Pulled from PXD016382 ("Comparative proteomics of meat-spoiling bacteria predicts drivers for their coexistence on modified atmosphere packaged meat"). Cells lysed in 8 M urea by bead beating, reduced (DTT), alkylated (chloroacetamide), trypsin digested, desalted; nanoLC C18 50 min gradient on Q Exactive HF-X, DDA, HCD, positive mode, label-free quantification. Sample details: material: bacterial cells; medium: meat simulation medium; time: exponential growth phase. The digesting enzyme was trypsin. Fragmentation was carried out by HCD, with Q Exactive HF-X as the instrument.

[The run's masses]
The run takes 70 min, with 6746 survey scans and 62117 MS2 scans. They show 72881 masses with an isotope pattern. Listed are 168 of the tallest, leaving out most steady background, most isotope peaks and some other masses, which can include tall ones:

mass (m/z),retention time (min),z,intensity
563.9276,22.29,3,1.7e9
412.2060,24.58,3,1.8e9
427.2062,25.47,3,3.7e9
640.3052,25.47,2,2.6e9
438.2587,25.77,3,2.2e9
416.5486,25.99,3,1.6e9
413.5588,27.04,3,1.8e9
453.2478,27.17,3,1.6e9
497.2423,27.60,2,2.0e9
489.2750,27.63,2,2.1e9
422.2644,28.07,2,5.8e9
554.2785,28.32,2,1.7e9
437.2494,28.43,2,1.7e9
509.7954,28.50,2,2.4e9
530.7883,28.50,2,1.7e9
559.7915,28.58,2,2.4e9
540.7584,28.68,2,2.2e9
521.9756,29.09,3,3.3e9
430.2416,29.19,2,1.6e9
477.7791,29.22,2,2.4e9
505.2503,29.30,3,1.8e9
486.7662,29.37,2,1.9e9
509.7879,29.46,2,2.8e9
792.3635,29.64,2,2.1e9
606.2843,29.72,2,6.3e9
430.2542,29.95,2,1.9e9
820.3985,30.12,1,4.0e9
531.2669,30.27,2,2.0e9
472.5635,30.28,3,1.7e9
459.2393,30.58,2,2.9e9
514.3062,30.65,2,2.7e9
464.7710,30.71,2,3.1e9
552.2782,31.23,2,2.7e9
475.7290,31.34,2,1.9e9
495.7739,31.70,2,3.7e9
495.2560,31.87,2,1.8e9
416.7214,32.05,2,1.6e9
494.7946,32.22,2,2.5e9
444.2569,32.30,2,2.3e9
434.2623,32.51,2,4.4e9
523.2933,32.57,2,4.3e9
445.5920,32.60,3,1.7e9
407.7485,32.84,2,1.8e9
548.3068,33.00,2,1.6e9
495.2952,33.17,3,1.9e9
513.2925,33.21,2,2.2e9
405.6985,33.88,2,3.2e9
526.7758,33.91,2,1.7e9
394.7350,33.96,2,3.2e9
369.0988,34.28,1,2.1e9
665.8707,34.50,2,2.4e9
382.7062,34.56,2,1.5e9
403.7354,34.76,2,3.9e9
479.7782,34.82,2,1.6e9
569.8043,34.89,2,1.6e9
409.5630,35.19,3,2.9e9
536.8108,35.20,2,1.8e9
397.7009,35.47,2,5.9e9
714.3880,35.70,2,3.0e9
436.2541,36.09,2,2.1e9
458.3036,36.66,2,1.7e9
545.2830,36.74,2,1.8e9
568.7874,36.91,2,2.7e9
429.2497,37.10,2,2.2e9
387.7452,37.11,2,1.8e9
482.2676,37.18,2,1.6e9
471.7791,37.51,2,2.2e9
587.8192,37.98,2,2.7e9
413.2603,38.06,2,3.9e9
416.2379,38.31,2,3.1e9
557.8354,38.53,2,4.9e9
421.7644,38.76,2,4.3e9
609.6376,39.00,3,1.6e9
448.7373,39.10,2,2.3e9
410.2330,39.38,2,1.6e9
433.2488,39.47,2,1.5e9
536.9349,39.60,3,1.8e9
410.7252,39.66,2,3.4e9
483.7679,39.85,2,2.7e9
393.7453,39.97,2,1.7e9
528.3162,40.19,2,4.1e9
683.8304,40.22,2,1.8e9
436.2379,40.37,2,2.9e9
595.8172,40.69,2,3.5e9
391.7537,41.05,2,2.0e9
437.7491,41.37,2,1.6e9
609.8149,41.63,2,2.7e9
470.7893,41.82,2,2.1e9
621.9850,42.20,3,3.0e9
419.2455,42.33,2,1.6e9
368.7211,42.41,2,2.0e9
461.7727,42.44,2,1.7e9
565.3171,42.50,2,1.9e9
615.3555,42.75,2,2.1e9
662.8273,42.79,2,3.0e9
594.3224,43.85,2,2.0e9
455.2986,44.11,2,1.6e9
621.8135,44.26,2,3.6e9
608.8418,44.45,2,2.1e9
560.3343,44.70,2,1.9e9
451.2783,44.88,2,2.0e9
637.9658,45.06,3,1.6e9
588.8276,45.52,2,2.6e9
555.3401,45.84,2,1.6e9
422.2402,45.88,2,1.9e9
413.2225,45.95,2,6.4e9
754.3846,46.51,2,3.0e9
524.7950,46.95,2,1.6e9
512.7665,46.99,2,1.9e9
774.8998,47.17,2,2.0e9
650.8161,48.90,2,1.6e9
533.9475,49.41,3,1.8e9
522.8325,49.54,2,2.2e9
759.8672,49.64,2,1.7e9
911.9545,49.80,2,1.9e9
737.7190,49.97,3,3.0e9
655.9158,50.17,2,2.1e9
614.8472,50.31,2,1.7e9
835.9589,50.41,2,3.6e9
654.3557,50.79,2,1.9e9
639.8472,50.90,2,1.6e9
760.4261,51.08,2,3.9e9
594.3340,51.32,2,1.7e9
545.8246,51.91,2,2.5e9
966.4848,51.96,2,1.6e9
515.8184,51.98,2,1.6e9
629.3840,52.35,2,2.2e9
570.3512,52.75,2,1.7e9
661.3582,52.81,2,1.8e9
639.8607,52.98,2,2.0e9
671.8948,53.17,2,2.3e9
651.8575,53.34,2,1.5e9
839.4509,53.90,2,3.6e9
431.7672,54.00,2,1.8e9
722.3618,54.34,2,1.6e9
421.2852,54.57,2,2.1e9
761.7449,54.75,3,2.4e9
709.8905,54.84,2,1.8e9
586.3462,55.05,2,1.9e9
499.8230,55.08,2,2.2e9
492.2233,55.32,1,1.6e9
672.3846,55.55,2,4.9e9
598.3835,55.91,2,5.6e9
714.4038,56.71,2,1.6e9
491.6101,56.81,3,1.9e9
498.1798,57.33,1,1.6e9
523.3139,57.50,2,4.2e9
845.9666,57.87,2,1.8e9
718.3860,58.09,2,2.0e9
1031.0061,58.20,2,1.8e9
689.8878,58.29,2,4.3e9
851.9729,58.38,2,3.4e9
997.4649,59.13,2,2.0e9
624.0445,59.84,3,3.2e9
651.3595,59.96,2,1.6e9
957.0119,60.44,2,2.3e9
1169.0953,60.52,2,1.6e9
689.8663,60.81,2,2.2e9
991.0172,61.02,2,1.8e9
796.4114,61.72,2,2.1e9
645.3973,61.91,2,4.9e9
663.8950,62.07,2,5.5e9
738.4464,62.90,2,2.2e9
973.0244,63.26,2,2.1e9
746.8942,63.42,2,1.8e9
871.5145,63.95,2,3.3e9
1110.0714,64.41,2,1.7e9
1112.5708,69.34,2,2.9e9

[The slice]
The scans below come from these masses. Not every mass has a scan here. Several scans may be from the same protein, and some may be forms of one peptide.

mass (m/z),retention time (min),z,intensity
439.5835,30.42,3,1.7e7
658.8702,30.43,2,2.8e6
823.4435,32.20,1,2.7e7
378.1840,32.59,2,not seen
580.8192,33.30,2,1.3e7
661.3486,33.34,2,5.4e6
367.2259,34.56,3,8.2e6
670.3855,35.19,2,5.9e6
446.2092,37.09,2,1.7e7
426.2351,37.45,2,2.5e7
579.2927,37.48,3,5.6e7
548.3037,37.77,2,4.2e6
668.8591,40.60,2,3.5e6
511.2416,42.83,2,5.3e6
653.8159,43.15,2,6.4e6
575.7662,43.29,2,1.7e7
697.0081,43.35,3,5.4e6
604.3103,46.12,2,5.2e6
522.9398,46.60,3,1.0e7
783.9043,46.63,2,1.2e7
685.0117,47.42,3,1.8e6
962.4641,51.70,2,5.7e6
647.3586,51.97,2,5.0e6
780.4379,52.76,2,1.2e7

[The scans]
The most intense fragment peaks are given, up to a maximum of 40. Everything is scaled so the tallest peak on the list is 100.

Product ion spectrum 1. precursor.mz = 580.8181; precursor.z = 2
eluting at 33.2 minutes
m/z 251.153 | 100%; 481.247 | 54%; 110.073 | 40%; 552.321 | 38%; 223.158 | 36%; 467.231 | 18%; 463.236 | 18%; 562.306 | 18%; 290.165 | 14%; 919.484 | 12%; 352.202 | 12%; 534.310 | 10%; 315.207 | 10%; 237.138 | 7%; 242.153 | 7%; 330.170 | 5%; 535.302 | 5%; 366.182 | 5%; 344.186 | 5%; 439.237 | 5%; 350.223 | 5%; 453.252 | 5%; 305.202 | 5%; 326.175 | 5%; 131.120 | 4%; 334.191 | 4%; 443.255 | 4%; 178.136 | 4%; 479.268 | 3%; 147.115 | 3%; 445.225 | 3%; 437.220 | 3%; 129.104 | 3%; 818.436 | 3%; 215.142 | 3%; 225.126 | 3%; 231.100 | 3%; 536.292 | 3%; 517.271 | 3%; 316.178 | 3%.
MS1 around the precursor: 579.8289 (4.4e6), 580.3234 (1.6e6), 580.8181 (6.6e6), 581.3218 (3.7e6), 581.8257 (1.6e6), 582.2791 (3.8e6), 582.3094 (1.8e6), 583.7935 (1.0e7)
Rank 1: IQTTSLSDPAK
Conf.: 90%
Source protein: Peptide ABC transporter substrate-binding protein (CKN69_08225, A0A2R7ZZ86)
Fragment matches: y(1)-H2O (129.104), y(1) (147.115), b(2)-NH3 (225.126), b(2) (242.153), y(3) (315.207), b(3)-NH3 (326.175), y(5) (517.271), y(8) (818.436), y(9) (919.484)

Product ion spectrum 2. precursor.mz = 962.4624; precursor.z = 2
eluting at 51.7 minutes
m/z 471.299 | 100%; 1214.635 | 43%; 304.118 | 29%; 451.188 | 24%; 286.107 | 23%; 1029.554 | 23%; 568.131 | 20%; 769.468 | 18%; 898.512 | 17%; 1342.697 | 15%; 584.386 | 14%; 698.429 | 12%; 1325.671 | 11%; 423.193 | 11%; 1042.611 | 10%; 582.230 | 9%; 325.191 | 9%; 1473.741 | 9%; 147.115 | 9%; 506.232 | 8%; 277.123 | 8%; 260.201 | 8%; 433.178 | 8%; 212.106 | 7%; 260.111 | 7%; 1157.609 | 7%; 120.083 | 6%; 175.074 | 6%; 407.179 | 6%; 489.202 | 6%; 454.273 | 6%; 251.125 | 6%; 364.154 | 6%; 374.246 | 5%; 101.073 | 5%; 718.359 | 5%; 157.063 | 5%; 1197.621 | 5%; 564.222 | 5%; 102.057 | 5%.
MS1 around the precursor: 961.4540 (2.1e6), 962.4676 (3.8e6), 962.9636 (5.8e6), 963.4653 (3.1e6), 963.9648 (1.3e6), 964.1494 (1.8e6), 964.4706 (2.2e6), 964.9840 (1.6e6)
Rank 1: SSEFMQGQMEANLPNLK
Conf.: 99%
Source protein: Peptide ABC transporter substrate-binding protein (CKN69_08225, A0A2R7ZZ86)
Fragment matches: immonium Q (101.073), immonium E (102.057), immonium F (120.083), y(1) (147.115), b(2)-H2O (157.063), b(2) (175.074), int. PN (212.106), int. MQ (260.111), y(2) (260.201), int. EF (277.123), b(3)-H2O (286.107), b(3) (304.118), int. NLP (325.191), int. SEF (364.154), y(3) (374.246), int. FMQ (407.179), a(4) (423.193), b(4)-H2O (433.178), b(4) (451.188), y(4)-NH3 (454.273), y(4) (471.299), b(5)-H2O (564.222), b(5) (582.230), y(5) (584.386), y(6) (698.429), y(7) (769.468), y(8) (898.512), y(9) (1029.554), y(10) (1157.609), y(11)-NH3 (1197.621), y(11) (1214.635), y(12)-NH3 (1325.671), y(12) (1342.697), y(13) (1473.741)

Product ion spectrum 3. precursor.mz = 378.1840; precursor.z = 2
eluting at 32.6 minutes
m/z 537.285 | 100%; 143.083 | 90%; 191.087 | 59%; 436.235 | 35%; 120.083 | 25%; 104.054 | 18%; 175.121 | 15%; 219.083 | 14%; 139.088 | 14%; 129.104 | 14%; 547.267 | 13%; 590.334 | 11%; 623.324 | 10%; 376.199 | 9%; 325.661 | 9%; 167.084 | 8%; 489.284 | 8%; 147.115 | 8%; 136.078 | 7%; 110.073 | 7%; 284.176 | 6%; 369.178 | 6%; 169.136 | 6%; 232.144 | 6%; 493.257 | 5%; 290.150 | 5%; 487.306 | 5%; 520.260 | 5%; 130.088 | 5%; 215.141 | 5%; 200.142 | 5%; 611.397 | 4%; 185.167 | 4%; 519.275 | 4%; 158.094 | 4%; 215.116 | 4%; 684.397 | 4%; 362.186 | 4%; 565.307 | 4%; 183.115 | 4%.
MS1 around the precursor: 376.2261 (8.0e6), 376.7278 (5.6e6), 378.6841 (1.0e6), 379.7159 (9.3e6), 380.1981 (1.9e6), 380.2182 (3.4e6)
Rank 1: SMTGFGR
Conf.: 98%
Source protein: YicC family protein (MX635_04435, A0AAW8R752)
Fragment matches: immonium M (104.054), immonium F (120.083), y(1)-NH3 (158.094), y(1) (175.121), a(2) (191.087), y(2)-NH3 (215.116), b(2) (219.083), y(2) (232.144), y(6)-H2O 2+ (325.661), y(3)-NH3 (362.186), precursor-H2O 2+ (369.178), y(4) (436.235), y(5)-H2O (519.275), y(5)-NH3 (520.260), y(5) (537.285)

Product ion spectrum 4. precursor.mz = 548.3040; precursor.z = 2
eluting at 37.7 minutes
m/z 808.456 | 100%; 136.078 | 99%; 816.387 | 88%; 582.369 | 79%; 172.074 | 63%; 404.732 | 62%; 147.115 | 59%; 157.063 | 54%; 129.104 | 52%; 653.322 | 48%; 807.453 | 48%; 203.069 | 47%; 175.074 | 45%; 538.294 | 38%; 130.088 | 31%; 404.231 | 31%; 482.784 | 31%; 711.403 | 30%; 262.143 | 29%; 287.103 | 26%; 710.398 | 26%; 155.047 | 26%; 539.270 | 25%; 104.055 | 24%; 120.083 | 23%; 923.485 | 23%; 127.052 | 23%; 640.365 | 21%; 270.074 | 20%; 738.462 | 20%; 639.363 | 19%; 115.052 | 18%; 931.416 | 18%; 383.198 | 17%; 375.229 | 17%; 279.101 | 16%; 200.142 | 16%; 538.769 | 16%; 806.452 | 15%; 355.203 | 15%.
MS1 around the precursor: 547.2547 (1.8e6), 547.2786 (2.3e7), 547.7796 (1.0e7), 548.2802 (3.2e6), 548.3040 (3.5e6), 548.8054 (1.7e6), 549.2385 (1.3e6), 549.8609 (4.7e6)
Rank 1: MPEGVPPAVAK
Conf.: 90%
Source protein: Permease IIC component (MX635_03810, A0AAW8RBA6)
Fragment matches: immonium M (104.055), y(1)-NH3 (130.088), y(1) (147.115), y(10) 2+ (482.784), y(6) (582.369), y(8) (738.462)

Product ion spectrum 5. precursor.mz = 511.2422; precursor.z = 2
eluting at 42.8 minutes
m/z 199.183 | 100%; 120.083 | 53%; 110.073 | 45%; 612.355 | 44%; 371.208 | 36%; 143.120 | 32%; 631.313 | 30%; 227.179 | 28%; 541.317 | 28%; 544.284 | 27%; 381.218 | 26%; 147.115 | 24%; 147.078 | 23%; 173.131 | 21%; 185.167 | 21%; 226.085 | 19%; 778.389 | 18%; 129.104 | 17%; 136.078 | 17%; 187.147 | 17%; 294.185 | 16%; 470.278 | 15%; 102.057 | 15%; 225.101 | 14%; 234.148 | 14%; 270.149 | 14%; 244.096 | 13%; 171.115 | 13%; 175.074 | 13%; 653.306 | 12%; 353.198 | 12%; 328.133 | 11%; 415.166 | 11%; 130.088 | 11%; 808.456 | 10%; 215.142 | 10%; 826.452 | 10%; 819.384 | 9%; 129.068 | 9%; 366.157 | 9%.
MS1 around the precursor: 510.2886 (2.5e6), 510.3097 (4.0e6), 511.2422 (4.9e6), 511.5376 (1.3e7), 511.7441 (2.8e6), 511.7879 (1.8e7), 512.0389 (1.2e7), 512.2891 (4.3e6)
Rank 1: ENFSYSFK
Conf.: 99%
Source protein: Phosphatidylglycerol lysyltransferase (mprF, A0A7Z8D031)
Fragment matches: a(1) (102.057), immonium F (120.083), y(1)-H2O (129.104), y(1)-NH3 (130.088), immonium Y (136.078), y(1) (147.115), b(2)-H2O (226.085), b(2) (244.096), y(2) (294.185), y(3) (381.218), y(4) (544.284), y(5) (631.313), y(6) (778.389)

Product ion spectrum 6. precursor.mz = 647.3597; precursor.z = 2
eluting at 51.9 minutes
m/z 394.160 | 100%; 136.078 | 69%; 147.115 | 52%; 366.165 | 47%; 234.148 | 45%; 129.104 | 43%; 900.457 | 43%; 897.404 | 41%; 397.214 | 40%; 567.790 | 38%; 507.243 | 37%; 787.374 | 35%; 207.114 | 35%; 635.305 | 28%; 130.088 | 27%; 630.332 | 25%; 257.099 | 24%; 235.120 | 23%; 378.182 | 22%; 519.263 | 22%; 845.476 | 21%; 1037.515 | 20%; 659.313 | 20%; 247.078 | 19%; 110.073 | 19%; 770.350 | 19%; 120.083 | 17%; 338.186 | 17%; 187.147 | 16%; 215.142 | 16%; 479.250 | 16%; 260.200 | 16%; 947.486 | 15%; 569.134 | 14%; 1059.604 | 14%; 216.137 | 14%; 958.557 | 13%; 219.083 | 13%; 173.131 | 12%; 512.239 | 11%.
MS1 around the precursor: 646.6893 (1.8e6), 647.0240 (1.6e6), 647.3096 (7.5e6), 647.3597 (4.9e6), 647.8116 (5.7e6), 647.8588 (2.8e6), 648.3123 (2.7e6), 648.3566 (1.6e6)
Rank 1: AYTLEEDIVLK
Conf.: 90%
Source protein: Phosphatidylglycerol lysyltransferase (mprF, A0A7Z8D031)
Fragment matches: y(1)-H2O (129.104), y(1)-NH3 (130.088), immonium Y (136.078), y(1) (147.115), a(2) (207.114), y(2) (260.200), y(7) (845.476), y(8) (958.557), y(9) (1059.604)

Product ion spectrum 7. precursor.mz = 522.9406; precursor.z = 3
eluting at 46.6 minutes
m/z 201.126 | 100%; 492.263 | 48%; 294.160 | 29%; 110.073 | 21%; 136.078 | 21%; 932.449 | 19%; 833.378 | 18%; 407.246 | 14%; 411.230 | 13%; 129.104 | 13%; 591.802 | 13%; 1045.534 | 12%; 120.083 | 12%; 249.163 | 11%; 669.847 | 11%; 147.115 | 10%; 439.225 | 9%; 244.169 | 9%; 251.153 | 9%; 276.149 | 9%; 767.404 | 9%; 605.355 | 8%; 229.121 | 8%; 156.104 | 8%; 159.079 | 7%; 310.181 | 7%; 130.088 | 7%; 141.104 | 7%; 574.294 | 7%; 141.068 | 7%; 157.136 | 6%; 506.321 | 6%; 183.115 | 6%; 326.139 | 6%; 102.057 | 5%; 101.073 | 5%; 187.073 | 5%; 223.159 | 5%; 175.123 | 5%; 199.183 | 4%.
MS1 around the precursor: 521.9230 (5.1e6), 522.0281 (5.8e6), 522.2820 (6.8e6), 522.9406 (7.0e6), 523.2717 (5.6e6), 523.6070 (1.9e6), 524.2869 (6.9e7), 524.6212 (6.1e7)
Rank 1: DIGVHLVGSDYTYK
Conf.: 99%
Source protein: Peptide ABC transporter substrate-binding protein (CKN69_08225, A0A2R7ZZ86)
Fragment matches: immonium H (110.073), y(1)-H2O (129.104), y(1)-NH3 (130.088), immonium Y (136.078), y(1) (147.115), a(2) (201.126), int. HL-CO (223.159), b(2) (229.121), int. HL (251.153), int. GVH (294.160), y(2) (310.181), int. IGVH (407.246), y(3) (411.230), y(4) (574.294), y(10) 2+ (591.802), y(12) 2+ (669.847), y(7) (833.378), y(8) (932.449), y(9) (1045.534)

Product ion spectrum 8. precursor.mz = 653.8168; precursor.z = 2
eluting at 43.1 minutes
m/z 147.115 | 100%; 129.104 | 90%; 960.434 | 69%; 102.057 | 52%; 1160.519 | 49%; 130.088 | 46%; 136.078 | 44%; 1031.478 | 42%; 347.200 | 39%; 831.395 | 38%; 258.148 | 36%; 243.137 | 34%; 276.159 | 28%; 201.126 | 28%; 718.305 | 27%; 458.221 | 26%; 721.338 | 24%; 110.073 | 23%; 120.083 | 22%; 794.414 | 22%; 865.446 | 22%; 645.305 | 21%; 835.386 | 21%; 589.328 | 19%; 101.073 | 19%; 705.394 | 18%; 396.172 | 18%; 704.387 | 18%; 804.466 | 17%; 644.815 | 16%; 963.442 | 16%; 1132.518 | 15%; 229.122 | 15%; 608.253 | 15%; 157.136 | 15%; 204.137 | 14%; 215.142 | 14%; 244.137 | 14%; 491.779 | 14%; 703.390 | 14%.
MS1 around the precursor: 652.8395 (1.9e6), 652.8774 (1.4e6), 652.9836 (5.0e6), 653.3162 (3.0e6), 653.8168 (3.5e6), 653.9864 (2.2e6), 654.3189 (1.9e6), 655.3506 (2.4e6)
Rank 1: RWDEMLEAEK
Conf.: 99%
Source protein: Peptide ABC transporter substrate-binding protein (CKN69_08225, A0A2R7ZZ86)
Fragment matches: immonium E (102.057), y(1)-H2O (129.104), y(1)-NH3 (130.088), y(1) (147.115), int. LE-CO (215.142), int. LE (243.137), y(2)-H2O (258.148), y(2) (276.159), y(3) (347.200), b(3) (458.221), y(5) (589.328), precursor-H2O 2+ (644.815), precursor-NH3 2+ (645.305), b(5) (718.305), b(6) (831.395), b(7) (960.434), b(8) (1031.478), y(9)-H2O (1132.518), b(9) (1160.519)

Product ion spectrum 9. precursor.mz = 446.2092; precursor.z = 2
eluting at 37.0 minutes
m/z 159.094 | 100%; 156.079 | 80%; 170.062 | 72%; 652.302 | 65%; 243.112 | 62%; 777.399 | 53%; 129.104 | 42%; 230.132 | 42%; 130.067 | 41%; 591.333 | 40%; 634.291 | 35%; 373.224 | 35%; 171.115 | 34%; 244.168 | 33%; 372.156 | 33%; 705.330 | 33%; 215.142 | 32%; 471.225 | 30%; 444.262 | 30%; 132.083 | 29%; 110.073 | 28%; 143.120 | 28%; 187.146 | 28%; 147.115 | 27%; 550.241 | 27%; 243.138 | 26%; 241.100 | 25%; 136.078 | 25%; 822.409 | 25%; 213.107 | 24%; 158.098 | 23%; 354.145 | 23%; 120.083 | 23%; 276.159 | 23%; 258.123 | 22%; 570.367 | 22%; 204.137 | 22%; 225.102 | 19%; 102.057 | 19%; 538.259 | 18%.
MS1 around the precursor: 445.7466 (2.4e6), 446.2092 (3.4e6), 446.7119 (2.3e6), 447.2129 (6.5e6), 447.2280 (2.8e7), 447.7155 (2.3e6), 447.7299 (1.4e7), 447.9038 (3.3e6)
Rank 1: WAYVESH
Conf.: 99%
Source protein: Peptide ABC transporter substrate-binding protein (CKN69_08225, A0A2R7ZZ86)
Fragment matches: immonium E (102.057), immonium H (110.073), immonium Y (136.078), y(1) (156.079), immonium W (159.094), y(2)-H2O (225.102), a(2) (230.132), y(2) (243.112), b(2) (258.123), y(3)-H2O (354.145), y(3) (372.156), y(4) (471.225), y(5) (634.291), y(6) (705.330)

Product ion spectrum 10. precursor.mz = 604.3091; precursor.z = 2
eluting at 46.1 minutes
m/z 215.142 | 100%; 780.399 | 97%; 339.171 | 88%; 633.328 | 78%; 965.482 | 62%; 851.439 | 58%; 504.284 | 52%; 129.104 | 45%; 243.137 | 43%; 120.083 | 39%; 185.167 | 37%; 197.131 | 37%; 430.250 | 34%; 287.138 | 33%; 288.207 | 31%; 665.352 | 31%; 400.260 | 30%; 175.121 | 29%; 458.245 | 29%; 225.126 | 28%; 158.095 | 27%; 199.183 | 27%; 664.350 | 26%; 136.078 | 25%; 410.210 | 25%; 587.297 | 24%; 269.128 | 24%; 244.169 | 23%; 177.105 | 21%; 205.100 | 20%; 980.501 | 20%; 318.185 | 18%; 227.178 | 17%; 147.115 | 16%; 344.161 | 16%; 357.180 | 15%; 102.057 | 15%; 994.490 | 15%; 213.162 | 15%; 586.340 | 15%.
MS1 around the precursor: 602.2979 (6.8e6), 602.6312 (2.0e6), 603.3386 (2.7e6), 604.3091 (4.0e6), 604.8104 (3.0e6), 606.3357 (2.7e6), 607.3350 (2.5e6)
Rank 1: ELNAFESEIR
Conf.: 99%
Source protein: YicC family protein (MX635_04435, A0AAW8R752)
Fragment matches: a(1) (102.057), immonium F (120.083), y(1)-NH3 (158.095), y(1) (175.121), a(2) (215.142), b(2)-H2O (225.126), b(2) (243.137), y(2) (288.207), b(3)-H2O (339.171), b(3) (357.180), b(4)-H2O (410.210), y(4) (504.284), y(5) (633.328), y(6) (780.399), y(7) (851.439), y(8) (965.482)

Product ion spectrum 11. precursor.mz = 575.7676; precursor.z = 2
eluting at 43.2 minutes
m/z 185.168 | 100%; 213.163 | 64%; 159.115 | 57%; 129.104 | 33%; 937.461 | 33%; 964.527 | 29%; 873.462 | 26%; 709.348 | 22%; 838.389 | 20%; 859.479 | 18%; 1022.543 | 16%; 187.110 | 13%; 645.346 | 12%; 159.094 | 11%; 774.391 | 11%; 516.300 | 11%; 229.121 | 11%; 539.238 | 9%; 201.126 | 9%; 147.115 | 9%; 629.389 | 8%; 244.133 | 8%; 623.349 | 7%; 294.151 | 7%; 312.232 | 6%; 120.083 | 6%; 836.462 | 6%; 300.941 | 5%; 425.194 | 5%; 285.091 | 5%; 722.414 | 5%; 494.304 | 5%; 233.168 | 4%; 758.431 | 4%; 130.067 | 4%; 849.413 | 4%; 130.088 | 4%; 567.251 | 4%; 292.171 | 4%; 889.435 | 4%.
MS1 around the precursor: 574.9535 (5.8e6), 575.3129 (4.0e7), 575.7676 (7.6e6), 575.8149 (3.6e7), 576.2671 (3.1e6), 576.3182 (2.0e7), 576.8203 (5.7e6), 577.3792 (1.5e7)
Rank 1: WDEMLEAEK
Conf.: 45%
Source protein: Peptide ABC transporter substrate-binding protein (CKN69_08225, A0A2R7ZZ86), if the peptide is right
Fragment matches: y(1)-NH3 (130.088), y(1) (147.115), immonium W (159.094), precursor-NH3 2+ (567.251), y(7) (849.413)

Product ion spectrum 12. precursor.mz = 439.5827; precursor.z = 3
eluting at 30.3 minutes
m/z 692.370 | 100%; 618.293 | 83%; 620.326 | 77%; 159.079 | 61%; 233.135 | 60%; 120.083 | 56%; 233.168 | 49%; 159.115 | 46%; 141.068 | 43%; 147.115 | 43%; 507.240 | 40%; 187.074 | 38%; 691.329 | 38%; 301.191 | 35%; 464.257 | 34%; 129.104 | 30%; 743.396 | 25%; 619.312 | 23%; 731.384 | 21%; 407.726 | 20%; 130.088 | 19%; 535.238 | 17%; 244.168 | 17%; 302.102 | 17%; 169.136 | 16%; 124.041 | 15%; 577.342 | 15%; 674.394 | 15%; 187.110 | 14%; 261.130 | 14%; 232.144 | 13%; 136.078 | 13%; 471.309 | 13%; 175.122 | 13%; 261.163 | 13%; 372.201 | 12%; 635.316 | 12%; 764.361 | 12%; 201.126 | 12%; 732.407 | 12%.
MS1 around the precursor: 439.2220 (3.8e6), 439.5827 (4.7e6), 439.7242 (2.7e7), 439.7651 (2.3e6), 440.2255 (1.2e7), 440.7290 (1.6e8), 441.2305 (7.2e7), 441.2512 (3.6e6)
Rank 1: IQTTSLSDPAKR
Conf.: 90%
Source protein: Peptide ABC transporter substrate-binding protein (CKN69_08225, A0A2R7ZZ86)
Fragment matches: y(1) (175.122), y(4) (471.309), b(7) (731.384)

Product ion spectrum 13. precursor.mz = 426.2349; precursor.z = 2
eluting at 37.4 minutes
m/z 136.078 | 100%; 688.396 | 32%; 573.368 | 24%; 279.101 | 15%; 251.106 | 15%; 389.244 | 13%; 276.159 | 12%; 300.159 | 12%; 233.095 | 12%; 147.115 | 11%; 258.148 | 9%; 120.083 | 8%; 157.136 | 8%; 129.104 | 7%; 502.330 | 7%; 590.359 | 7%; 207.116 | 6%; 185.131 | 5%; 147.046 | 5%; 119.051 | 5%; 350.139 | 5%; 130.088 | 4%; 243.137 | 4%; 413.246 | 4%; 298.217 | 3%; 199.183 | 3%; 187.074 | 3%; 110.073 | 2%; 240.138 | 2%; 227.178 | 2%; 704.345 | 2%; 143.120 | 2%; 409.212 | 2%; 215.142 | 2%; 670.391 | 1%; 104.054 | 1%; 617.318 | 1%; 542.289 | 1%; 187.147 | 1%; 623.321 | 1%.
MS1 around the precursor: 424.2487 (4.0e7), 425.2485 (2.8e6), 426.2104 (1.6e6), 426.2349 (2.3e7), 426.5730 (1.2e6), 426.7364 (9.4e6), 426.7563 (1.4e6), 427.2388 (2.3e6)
Rank 1: YDALLEK
Conf.: 99%
Source protein: Peptide ABC transporter substrate-binding protein (CKN69_08225, A0A2R7ZZ86)
Fragment matches: y(1)-H2O (129.104), y(1)-NH3 (130.088), immonium Y (136.078), y(1) (147.115), int. AL-CO (157.136), int. AL (185.131), int. DA (187.074), int. LL-CO (199.183), int. LE-CO (215.142), int. LL (227.178), int. LE (243.137), a(2) (251.106), y(2)-H2O (258.148), y(2) (276.159), b(2) (279.101), int. ALL (298.217), int. DAL (300.159), b(3) (350.139), y(3) (389.244), int. DALL (413.246), y(4) (502.330), y(5) (573.368), y(6)-H2O (670.391), y(6) (688.396)

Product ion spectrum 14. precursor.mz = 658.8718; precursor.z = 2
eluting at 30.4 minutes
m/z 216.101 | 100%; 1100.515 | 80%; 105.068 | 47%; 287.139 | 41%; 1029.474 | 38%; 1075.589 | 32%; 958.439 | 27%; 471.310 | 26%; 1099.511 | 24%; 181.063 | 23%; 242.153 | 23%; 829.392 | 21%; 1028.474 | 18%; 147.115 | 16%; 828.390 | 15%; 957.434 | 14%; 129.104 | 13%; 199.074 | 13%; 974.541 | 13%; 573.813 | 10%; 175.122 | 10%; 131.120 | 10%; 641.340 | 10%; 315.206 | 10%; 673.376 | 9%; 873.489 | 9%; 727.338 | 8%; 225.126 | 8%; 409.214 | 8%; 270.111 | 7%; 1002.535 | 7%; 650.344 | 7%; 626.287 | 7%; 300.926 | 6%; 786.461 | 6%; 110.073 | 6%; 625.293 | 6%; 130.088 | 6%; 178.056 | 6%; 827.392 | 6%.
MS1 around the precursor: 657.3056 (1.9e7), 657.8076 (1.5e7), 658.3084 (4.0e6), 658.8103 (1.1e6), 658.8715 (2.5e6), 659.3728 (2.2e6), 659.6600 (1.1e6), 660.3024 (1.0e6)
Compared with scan 1, the neutral mass is about 156.11 Da heavier. Recurring here: that scan's b(2). Shifted by that mass: scan 1's y(3) to 471.310 (y(4) here), y(5) to 673.376 (y(6) here), y(8) to 974.541 (y(9) here), y(9) to 1075.589 (y(10) here).
Rank 1: IQTTSLSDPAKR
Conf.: 99%
Source protein: Peptide ABC transporter substrate-binding protein (CKN69_08225, A0A2R7ZZ86)
Fragment matches: y(1) (175.122), b(2)-NH3 (225.126), b(2) (242.153), a(3) (315.206), y(4) (471.310), y(6) (673.376), y(7) (786.461), y(8) (873.489), y(9) (974.541), y(10) (1075.589)
Apparently also in the isolation window: SQAAETTSEFDK, 2+, precursor 657.31. Ions: y(1) (147.115), b(2) (216.101), b(3) (287.139), y(3) (409.214), y(5) (625.293), y(7) (827.392)

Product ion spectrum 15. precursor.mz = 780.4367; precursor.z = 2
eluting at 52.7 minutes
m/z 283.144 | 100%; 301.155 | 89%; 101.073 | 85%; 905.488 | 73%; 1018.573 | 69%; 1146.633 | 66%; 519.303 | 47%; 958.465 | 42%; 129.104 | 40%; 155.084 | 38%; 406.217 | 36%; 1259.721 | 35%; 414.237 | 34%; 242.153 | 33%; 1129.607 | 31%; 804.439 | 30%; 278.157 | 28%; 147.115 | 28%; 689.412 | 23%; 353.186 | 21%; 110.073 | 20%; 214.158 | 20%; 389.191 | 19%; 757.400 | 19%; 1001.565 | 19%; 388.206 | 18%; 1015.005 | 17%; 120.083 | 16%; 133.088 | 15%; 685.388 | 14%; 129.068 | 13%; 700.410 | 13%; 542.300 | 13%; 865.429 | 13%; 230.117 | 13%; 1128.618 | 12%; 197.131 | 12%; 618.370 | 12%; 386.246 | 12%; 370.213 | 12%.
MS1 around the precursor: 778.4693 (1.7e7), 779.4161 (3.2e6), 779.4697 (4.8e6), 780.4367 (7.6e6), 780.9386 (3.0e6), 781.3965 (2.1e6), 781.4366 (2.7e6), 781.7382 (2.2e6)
Rank 1: ATQIQLTDAVIQMK
Conf.: 99%
Source protein: YicC family protein (MX635_04435, A0AAW8R752)
Fragment matches: immonium Q (101.073), y(1)-H2O (129.104), y(1) (147.115), b(2)-H2O (155.084), int. QI-CO (214.158), int. TQ (230.117), int. QI (242.153), y(2) (278.157), b(3)-H2O (283.144), b(3) (301.155), int. QIQ (370.213), a(4) (386.246), y(3)-H2O (388.206), y(3)-NH3 (389.191), y(3) (406.217), b(4) (414.237), y(4) (519.303), b(5) (542.300), y(5) (618.370), y(12)-H2O 2+ (685.388), y(6) (689.412), y(7) (804.439), y(8) (905.488), y(9) (1018.573), y(10)-H2O (1128.618), y(10)-NH3 (1129.607), y(10) (1146.633), y(11) (1259.721)

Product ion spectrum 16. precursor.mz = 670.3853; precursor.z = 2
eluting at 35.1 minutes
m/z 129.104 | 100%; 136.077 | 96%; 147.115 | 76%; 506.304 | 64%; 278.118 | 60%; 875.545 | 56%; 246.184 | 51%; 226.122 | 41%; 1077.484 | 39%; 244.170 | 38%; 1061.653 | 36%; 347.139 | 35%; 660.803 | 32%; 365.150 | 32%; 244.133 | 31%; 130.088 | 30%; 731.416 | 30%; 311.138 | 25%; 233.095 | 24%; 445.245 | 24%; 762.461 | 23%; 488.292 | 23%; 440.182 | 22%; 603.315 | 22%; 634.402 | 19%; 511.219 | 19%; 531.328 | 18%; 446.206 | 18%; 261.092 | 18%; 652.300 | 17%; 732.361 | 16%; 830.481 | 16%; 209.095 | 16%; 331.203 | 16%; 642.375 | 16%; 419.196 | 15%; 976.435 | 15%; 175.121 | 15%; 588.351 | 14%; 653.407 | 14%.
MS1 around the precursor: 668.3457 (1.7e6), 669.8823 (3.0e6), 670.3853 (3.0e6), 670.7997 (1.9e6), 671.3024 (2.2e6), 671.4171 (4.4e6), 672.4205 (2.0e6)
Rank 1: YNSVLQKPYVK selected as M+1
Conf.: 99%
Source protein: Peptide ABC transporter substrate-binding protein (CKN69_08225, A0A2R7ZZ86)
Fragment matches: y(1)-H2O (129.104), y(1)-NH3 (130.088), immonium Y (136.077), y(1) (147.115), y(2) (246.184), b(2)-NH3 (261.092), b(2) (278.118), b(3)-H2O (347.139), b(3) (365.150), b(4)-H2O (446.206), y(4)-H2O (488.292), y(4) (506.304), y(9) 2+ (531.328), y(10) 2+ (588.351), y(5) (634.402), y(6) (762.461), y(7) (875.545), y(9) (1061.653)

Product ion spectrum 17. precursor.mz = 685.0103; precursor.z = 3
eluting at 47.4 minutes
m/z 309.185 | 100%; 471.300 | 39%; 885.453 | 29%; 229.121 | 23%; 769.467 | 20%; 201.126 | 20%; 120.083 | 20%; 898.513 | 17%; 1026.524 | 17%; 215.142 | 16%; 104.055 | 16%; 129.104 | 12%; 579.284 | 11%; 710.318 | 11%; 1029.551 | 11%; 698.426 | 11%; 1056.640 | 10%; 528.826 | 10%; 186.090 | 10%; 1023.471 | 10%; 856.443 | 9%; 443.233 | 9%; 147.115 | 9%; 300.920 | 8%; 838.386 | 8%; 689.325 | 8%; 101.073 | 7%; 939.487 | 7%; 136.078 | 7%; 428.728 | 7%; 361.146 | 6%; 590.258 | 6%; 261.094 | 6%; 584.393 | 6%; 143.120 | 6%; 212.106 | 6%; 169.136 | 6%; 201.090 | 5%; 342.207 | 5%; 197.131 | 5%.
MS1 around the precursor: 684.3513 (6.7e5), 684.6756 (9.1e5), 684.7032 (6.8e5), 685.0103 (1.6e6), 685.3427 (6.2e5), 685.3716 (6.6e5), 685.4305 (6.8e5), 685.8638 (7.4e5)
Rank 1: KSSEFMQGQMEANLPNLK selected as M+1
Conf.: 99%
Source protein: Peptide ABC transporter substrate-binding protein (CKN69_08225, A0A2R7ZZ86)
Fragment matches: immonium Q (101.073), immonium M (104.055), immonium F (120.083), y(1)-H2O (129.104), y(1) (147.115), y(4) (471.300), b(5) (579.284), y(6) (698.426), b(6) (710.318), y(7) (769.467), b(7) (838.386), y(8) (898.513), b(9) (1023.471), y(9) (1029.551)

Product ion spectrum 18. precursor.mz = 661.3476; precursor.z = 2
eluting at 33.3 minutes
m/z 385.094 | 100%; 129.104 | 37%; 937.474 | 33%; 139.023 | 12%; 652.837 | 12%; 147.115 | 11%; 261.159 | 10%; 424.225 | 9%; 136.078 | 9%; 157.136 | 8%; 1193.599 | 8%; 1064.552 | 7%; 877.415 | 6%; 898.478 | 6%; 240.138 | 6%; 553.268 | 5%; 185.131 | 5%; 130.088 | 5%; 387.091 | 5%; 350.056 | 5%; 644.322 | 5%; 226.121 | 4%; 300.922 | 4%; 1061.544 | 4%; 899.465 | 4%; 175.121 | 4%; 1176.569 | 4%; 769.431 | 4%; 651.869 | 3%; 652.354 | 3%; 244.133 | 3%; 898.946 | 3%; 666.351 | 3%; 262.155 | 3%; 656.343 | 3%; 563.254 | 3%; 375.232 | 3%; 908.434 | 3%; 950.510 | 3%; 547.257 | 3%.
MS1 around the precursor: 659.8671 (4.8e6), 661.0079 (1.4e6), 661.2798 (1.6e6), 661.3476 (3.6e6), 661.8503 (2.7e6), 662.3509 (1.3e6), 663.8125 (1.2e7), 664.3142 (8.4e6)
Rank 1: KENGNLLEYNK
Conf.: 99%
Source protein: Peptide ABC transporter substrate-binding protein (CKN69_08225, A0A2R7ZZ86)
Fragment matches: y(1)-H2O (129.104), y(1)-NH3 (130.088), immonium Y (136.078), y(1) (147.115), b(2)-H2O (240.138), y(2)-NH3 (244.133), y(2) (261.159), y(3) (424.225), y(4) (553.268), precursor-H2O 2+ (652.354), precursor-NH3 2+ (652.837), b(6) (656.343), y(5) (666.351), b(7) (769.431), b(8) (898.478), y(8) (950.510), b(9) (1061.544), y(9) (1064.552), y(10)-NH3 (1176.569), y(10) (1193.599)

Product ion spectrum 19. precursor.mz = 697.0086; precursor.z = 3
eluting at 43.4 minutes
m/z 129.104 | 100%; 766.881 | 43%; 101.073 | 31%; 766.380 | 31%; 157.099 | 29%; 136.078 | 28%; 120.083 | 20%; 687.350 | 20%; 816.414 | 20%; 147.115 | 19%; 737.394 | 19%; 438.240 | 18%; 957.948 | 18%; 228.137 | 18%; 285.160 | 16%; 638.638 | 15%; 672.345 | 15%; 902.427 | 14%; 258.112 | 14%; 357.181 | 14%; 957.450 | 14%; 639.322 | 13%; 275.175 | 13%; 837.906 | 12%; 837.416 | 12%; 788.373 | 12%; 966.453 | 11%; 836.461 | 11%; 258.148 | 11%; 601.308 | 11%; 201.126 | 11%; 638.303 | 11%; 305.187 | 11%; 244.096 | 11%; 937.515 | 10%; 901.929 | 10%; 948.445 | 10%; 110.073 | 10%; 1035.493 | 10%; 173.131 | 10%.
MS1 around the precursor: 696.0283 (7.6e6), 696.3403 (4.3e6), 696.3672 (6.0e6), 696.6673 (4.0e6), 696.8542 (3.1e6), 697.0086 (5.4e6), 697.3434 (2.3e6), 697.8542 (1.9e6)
Rank 1: GVQEVATHTESFEAYYQK selected as M+2
Conf.: 99%
Source protein: YicC family protein (MX635_04435, A0AAW8R752)
Fragment matches: immonium Q (101.073), immonium H (110.073), immonium F (120.083), a(2) (129.104), immonium Y (136.078), y(1) (147.115), b(2) (157.099), int. VQ (228.137), int. QE (258.112), y(2)-NH3 (258.148), y(2) (275.175), b(3) (285.160), int. VQE (357.181), y(3) (438.240), y(4) (601.308), y(5) (672.345), y(15) 2+ (901.929), y(15) 2+ isotope (902.427), y(16)-NH3 2+ (957.450), y(16)-NH3 2+ isotope (957.948), y(8) (1035.493)

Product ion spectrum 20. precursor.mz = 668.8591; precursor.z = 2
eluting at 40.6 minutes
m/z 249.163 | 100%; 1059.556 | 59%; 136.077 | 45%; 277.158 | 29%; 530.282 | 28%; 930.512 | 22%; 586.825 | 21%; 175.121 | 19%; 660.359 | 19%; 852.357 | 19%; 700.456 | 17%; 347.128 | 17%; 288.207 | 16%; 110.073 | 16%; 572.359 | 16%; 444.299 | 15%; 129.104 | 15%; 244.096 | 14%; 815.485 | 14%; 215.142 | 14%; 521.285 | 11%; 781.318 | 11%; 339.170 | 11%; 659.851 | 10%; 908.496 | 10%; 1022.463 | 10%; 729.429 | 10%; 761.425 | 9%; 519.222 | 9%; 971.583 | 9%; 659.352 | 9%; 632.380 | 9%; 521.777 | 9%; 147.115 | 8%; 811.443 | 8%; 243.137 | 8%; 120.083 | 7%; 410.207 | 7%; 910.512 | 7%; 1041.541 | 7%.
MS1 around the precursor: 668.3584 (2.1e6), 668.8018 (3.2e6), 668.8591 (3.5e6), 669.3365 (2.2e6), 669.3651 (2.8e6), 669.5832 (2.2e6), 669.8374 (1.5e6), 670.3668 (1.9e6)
Rank 1: ELNAFESEIRK selected as M+1
Conf.: 90%
Source protein: YicC family protein (MX635_04435, A0AAW8R752)
Fragment matches: immonium F (120.083), y(1)-H2O (129.104), y(1) (147.115), a(2) (215.142), b(2) (243.137), b(3)-H2O (339.170), b(4)-H2O (410.207), y(5) (632.380), precursor-H2O 2+ (659.352), precursor-H2O 2+ isotope (659.851), y(6) (761.425), y(7) (908.496)

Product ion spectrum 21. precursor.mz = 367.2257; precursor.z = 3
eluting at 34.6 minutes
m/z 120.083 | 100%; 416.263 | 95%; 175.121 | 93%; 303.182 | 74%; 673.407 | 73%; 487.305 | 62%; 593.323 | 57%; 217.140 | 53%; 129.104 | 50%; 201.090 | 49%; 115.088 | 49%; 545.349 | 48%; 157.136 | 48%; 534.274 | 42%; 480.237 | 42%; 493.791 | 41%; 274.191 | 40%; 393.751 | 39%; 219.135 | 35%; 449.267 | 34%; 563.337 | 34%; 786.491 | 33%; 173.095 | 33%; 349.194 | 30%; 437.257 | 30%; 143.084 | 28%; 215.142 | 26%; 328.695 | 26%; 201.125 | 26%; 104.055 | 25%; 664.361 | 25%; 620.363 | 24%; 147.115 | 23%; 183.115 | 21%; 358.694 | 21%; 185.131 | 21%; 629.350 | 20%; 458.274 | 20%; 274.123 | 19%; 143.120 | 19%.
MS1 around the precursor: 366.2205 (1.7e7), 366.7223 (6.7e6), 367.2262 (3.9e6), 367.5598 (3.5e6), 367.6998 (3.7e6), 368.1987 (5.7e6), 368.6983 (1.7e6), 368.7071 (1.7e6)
Rank 1: IAEIQELKR
Conf.: 99%
Source protein: Permease IIC component (MX635_03810, A0AAW8RBA6)
Fragment matches: a(2) (157.136), y(1) (175.121), b(2) (185.131), y(5)-NH3 2+ (328.695), y(6) 2+ (393.751), y(7)-H2O 2+ (449.267), y(7) 2+ (458.274), y(8) 2+ (493.791), y(4) (545.349), y(5) (673.407), y(6) (786.491)

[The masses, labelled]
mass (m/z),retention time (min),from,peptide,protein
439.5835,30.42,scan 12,IQTTSLSDPAKR,Peptide ABC transporter substrate-binding protein (A0A2R7ZZ86)
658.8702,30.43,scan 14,IQTTSLSDPAKR,Peptide ABC transporter substrate-binding protein (A0A2R7ZZ86)
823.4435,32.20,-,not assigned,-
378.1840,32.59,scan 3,SMTGFGR,YicC family protein (A0AAW8R752)
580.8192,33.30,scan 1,IQTTSLSDPAK,Peptide ABC transporter substrate-binding protein (A0A2R7ZZ86)
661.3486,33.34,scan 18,KENGNLLEYNK,Peptide ABC transporter substrate-binding protein (A0A2R7ZZ86)
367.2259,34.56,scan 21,IAEIQELKR,Permease IIC component (A0AAW8RBA6)
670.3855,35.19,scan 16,YNSVLQKPYVK selected as M+1,Peptide ABC transporter substrate-binding protein (A0A2R7ZZ86)
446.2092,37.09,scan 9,WAYVESH,Peptide ABC transporter substrate-binding protein (A0A2R7ZZ86)
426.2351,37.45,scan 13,YDALLEK,Peptide ABC transporter substrate-binding protein (A0A2R7ZZ86)
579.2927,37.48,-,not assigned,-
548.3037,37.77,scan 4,MPEGVPPAVAK,Permease IIC component (A0AAW8RBA6)
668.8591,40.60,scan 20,ELNAFESEIRK selected as M+1,YicC family protein (A0AAW8R752)
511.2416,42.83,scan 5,ENFSYSFK,mprF
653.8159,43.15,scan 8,RWDEMLEAEK,Peptide ABC transporter substrate-binding protein (A0A2R7ZZ86)
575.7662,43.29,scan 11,WDEMLEAEK (only a guess),"Peptide ABC transporter substrate-binding protein (A0A2R7ZZ86), if the peptide is right"
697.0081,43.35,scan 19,GVQEVATHTESFEAYYQK selected as M+2,YicC family protein (A0AAW8R752)
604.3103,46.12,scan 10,ELNAFESEIR,YicC family protein (A0AAW8R752)
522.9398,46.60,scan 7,DIGVHLVGSDYTYK,Peptide ABC transporter substrate-binding protein (A0A2R7ZZ86)
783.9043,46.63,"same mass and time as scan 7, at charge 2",DIGVHLVGSDYTYK,Peptide ABC transporter substrate-binding protein (A0A2R7ZZ86)
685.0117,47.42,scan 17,KSSEFMQGQMEANLPNLK selected as M+1,Peptide ABC transporter substrate-binding protein (A0A2R7ZZ86)
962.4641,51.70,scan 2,SSEFMQGQMEANLPNLK,Peptide ABC transporter substrate-binding protein (A0A2R7ZZ86)
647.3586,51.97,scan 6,AYTLEEDIVLK,mprF
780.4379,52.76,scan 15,ATQIQLTDAVIQMK,YicC family protein (A0AAW8R752)

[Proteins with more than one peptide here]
- Scans 1, 2, 7, 8, 9, 12, 13, 14, 16, 17 and 18: 10 peptides of Peptide ABC transporter substrate-binding protein (CKN69_08225, A0A2R7ZZ86). These scans cover residues 372-382, 415-432, 489-516 and 531-562 of its 562 residues. Scan 11 may belong here too.
- Scans 3, 10, 15, 19 and 20: 5 peptides of YicC family protein (MX635_04435, A0AAW8R752). These scans cover residues 3-9, 40-50, 171-188 and 266-279 of its 293 residues.
- Scans 4 and 21: 2 peptides of Permease IIC component (MX635_03810, A0AAW8RBA6). These scans cover residues 156-166 and 404-412 of its 417 residues.
- Scans 5 and 6: 2 peptides of Phosphatidylglycerol lysyltransferase (mprF, A0A7Z8D031). These scans cover residues 69-76 and 201-211 of its 339 residues.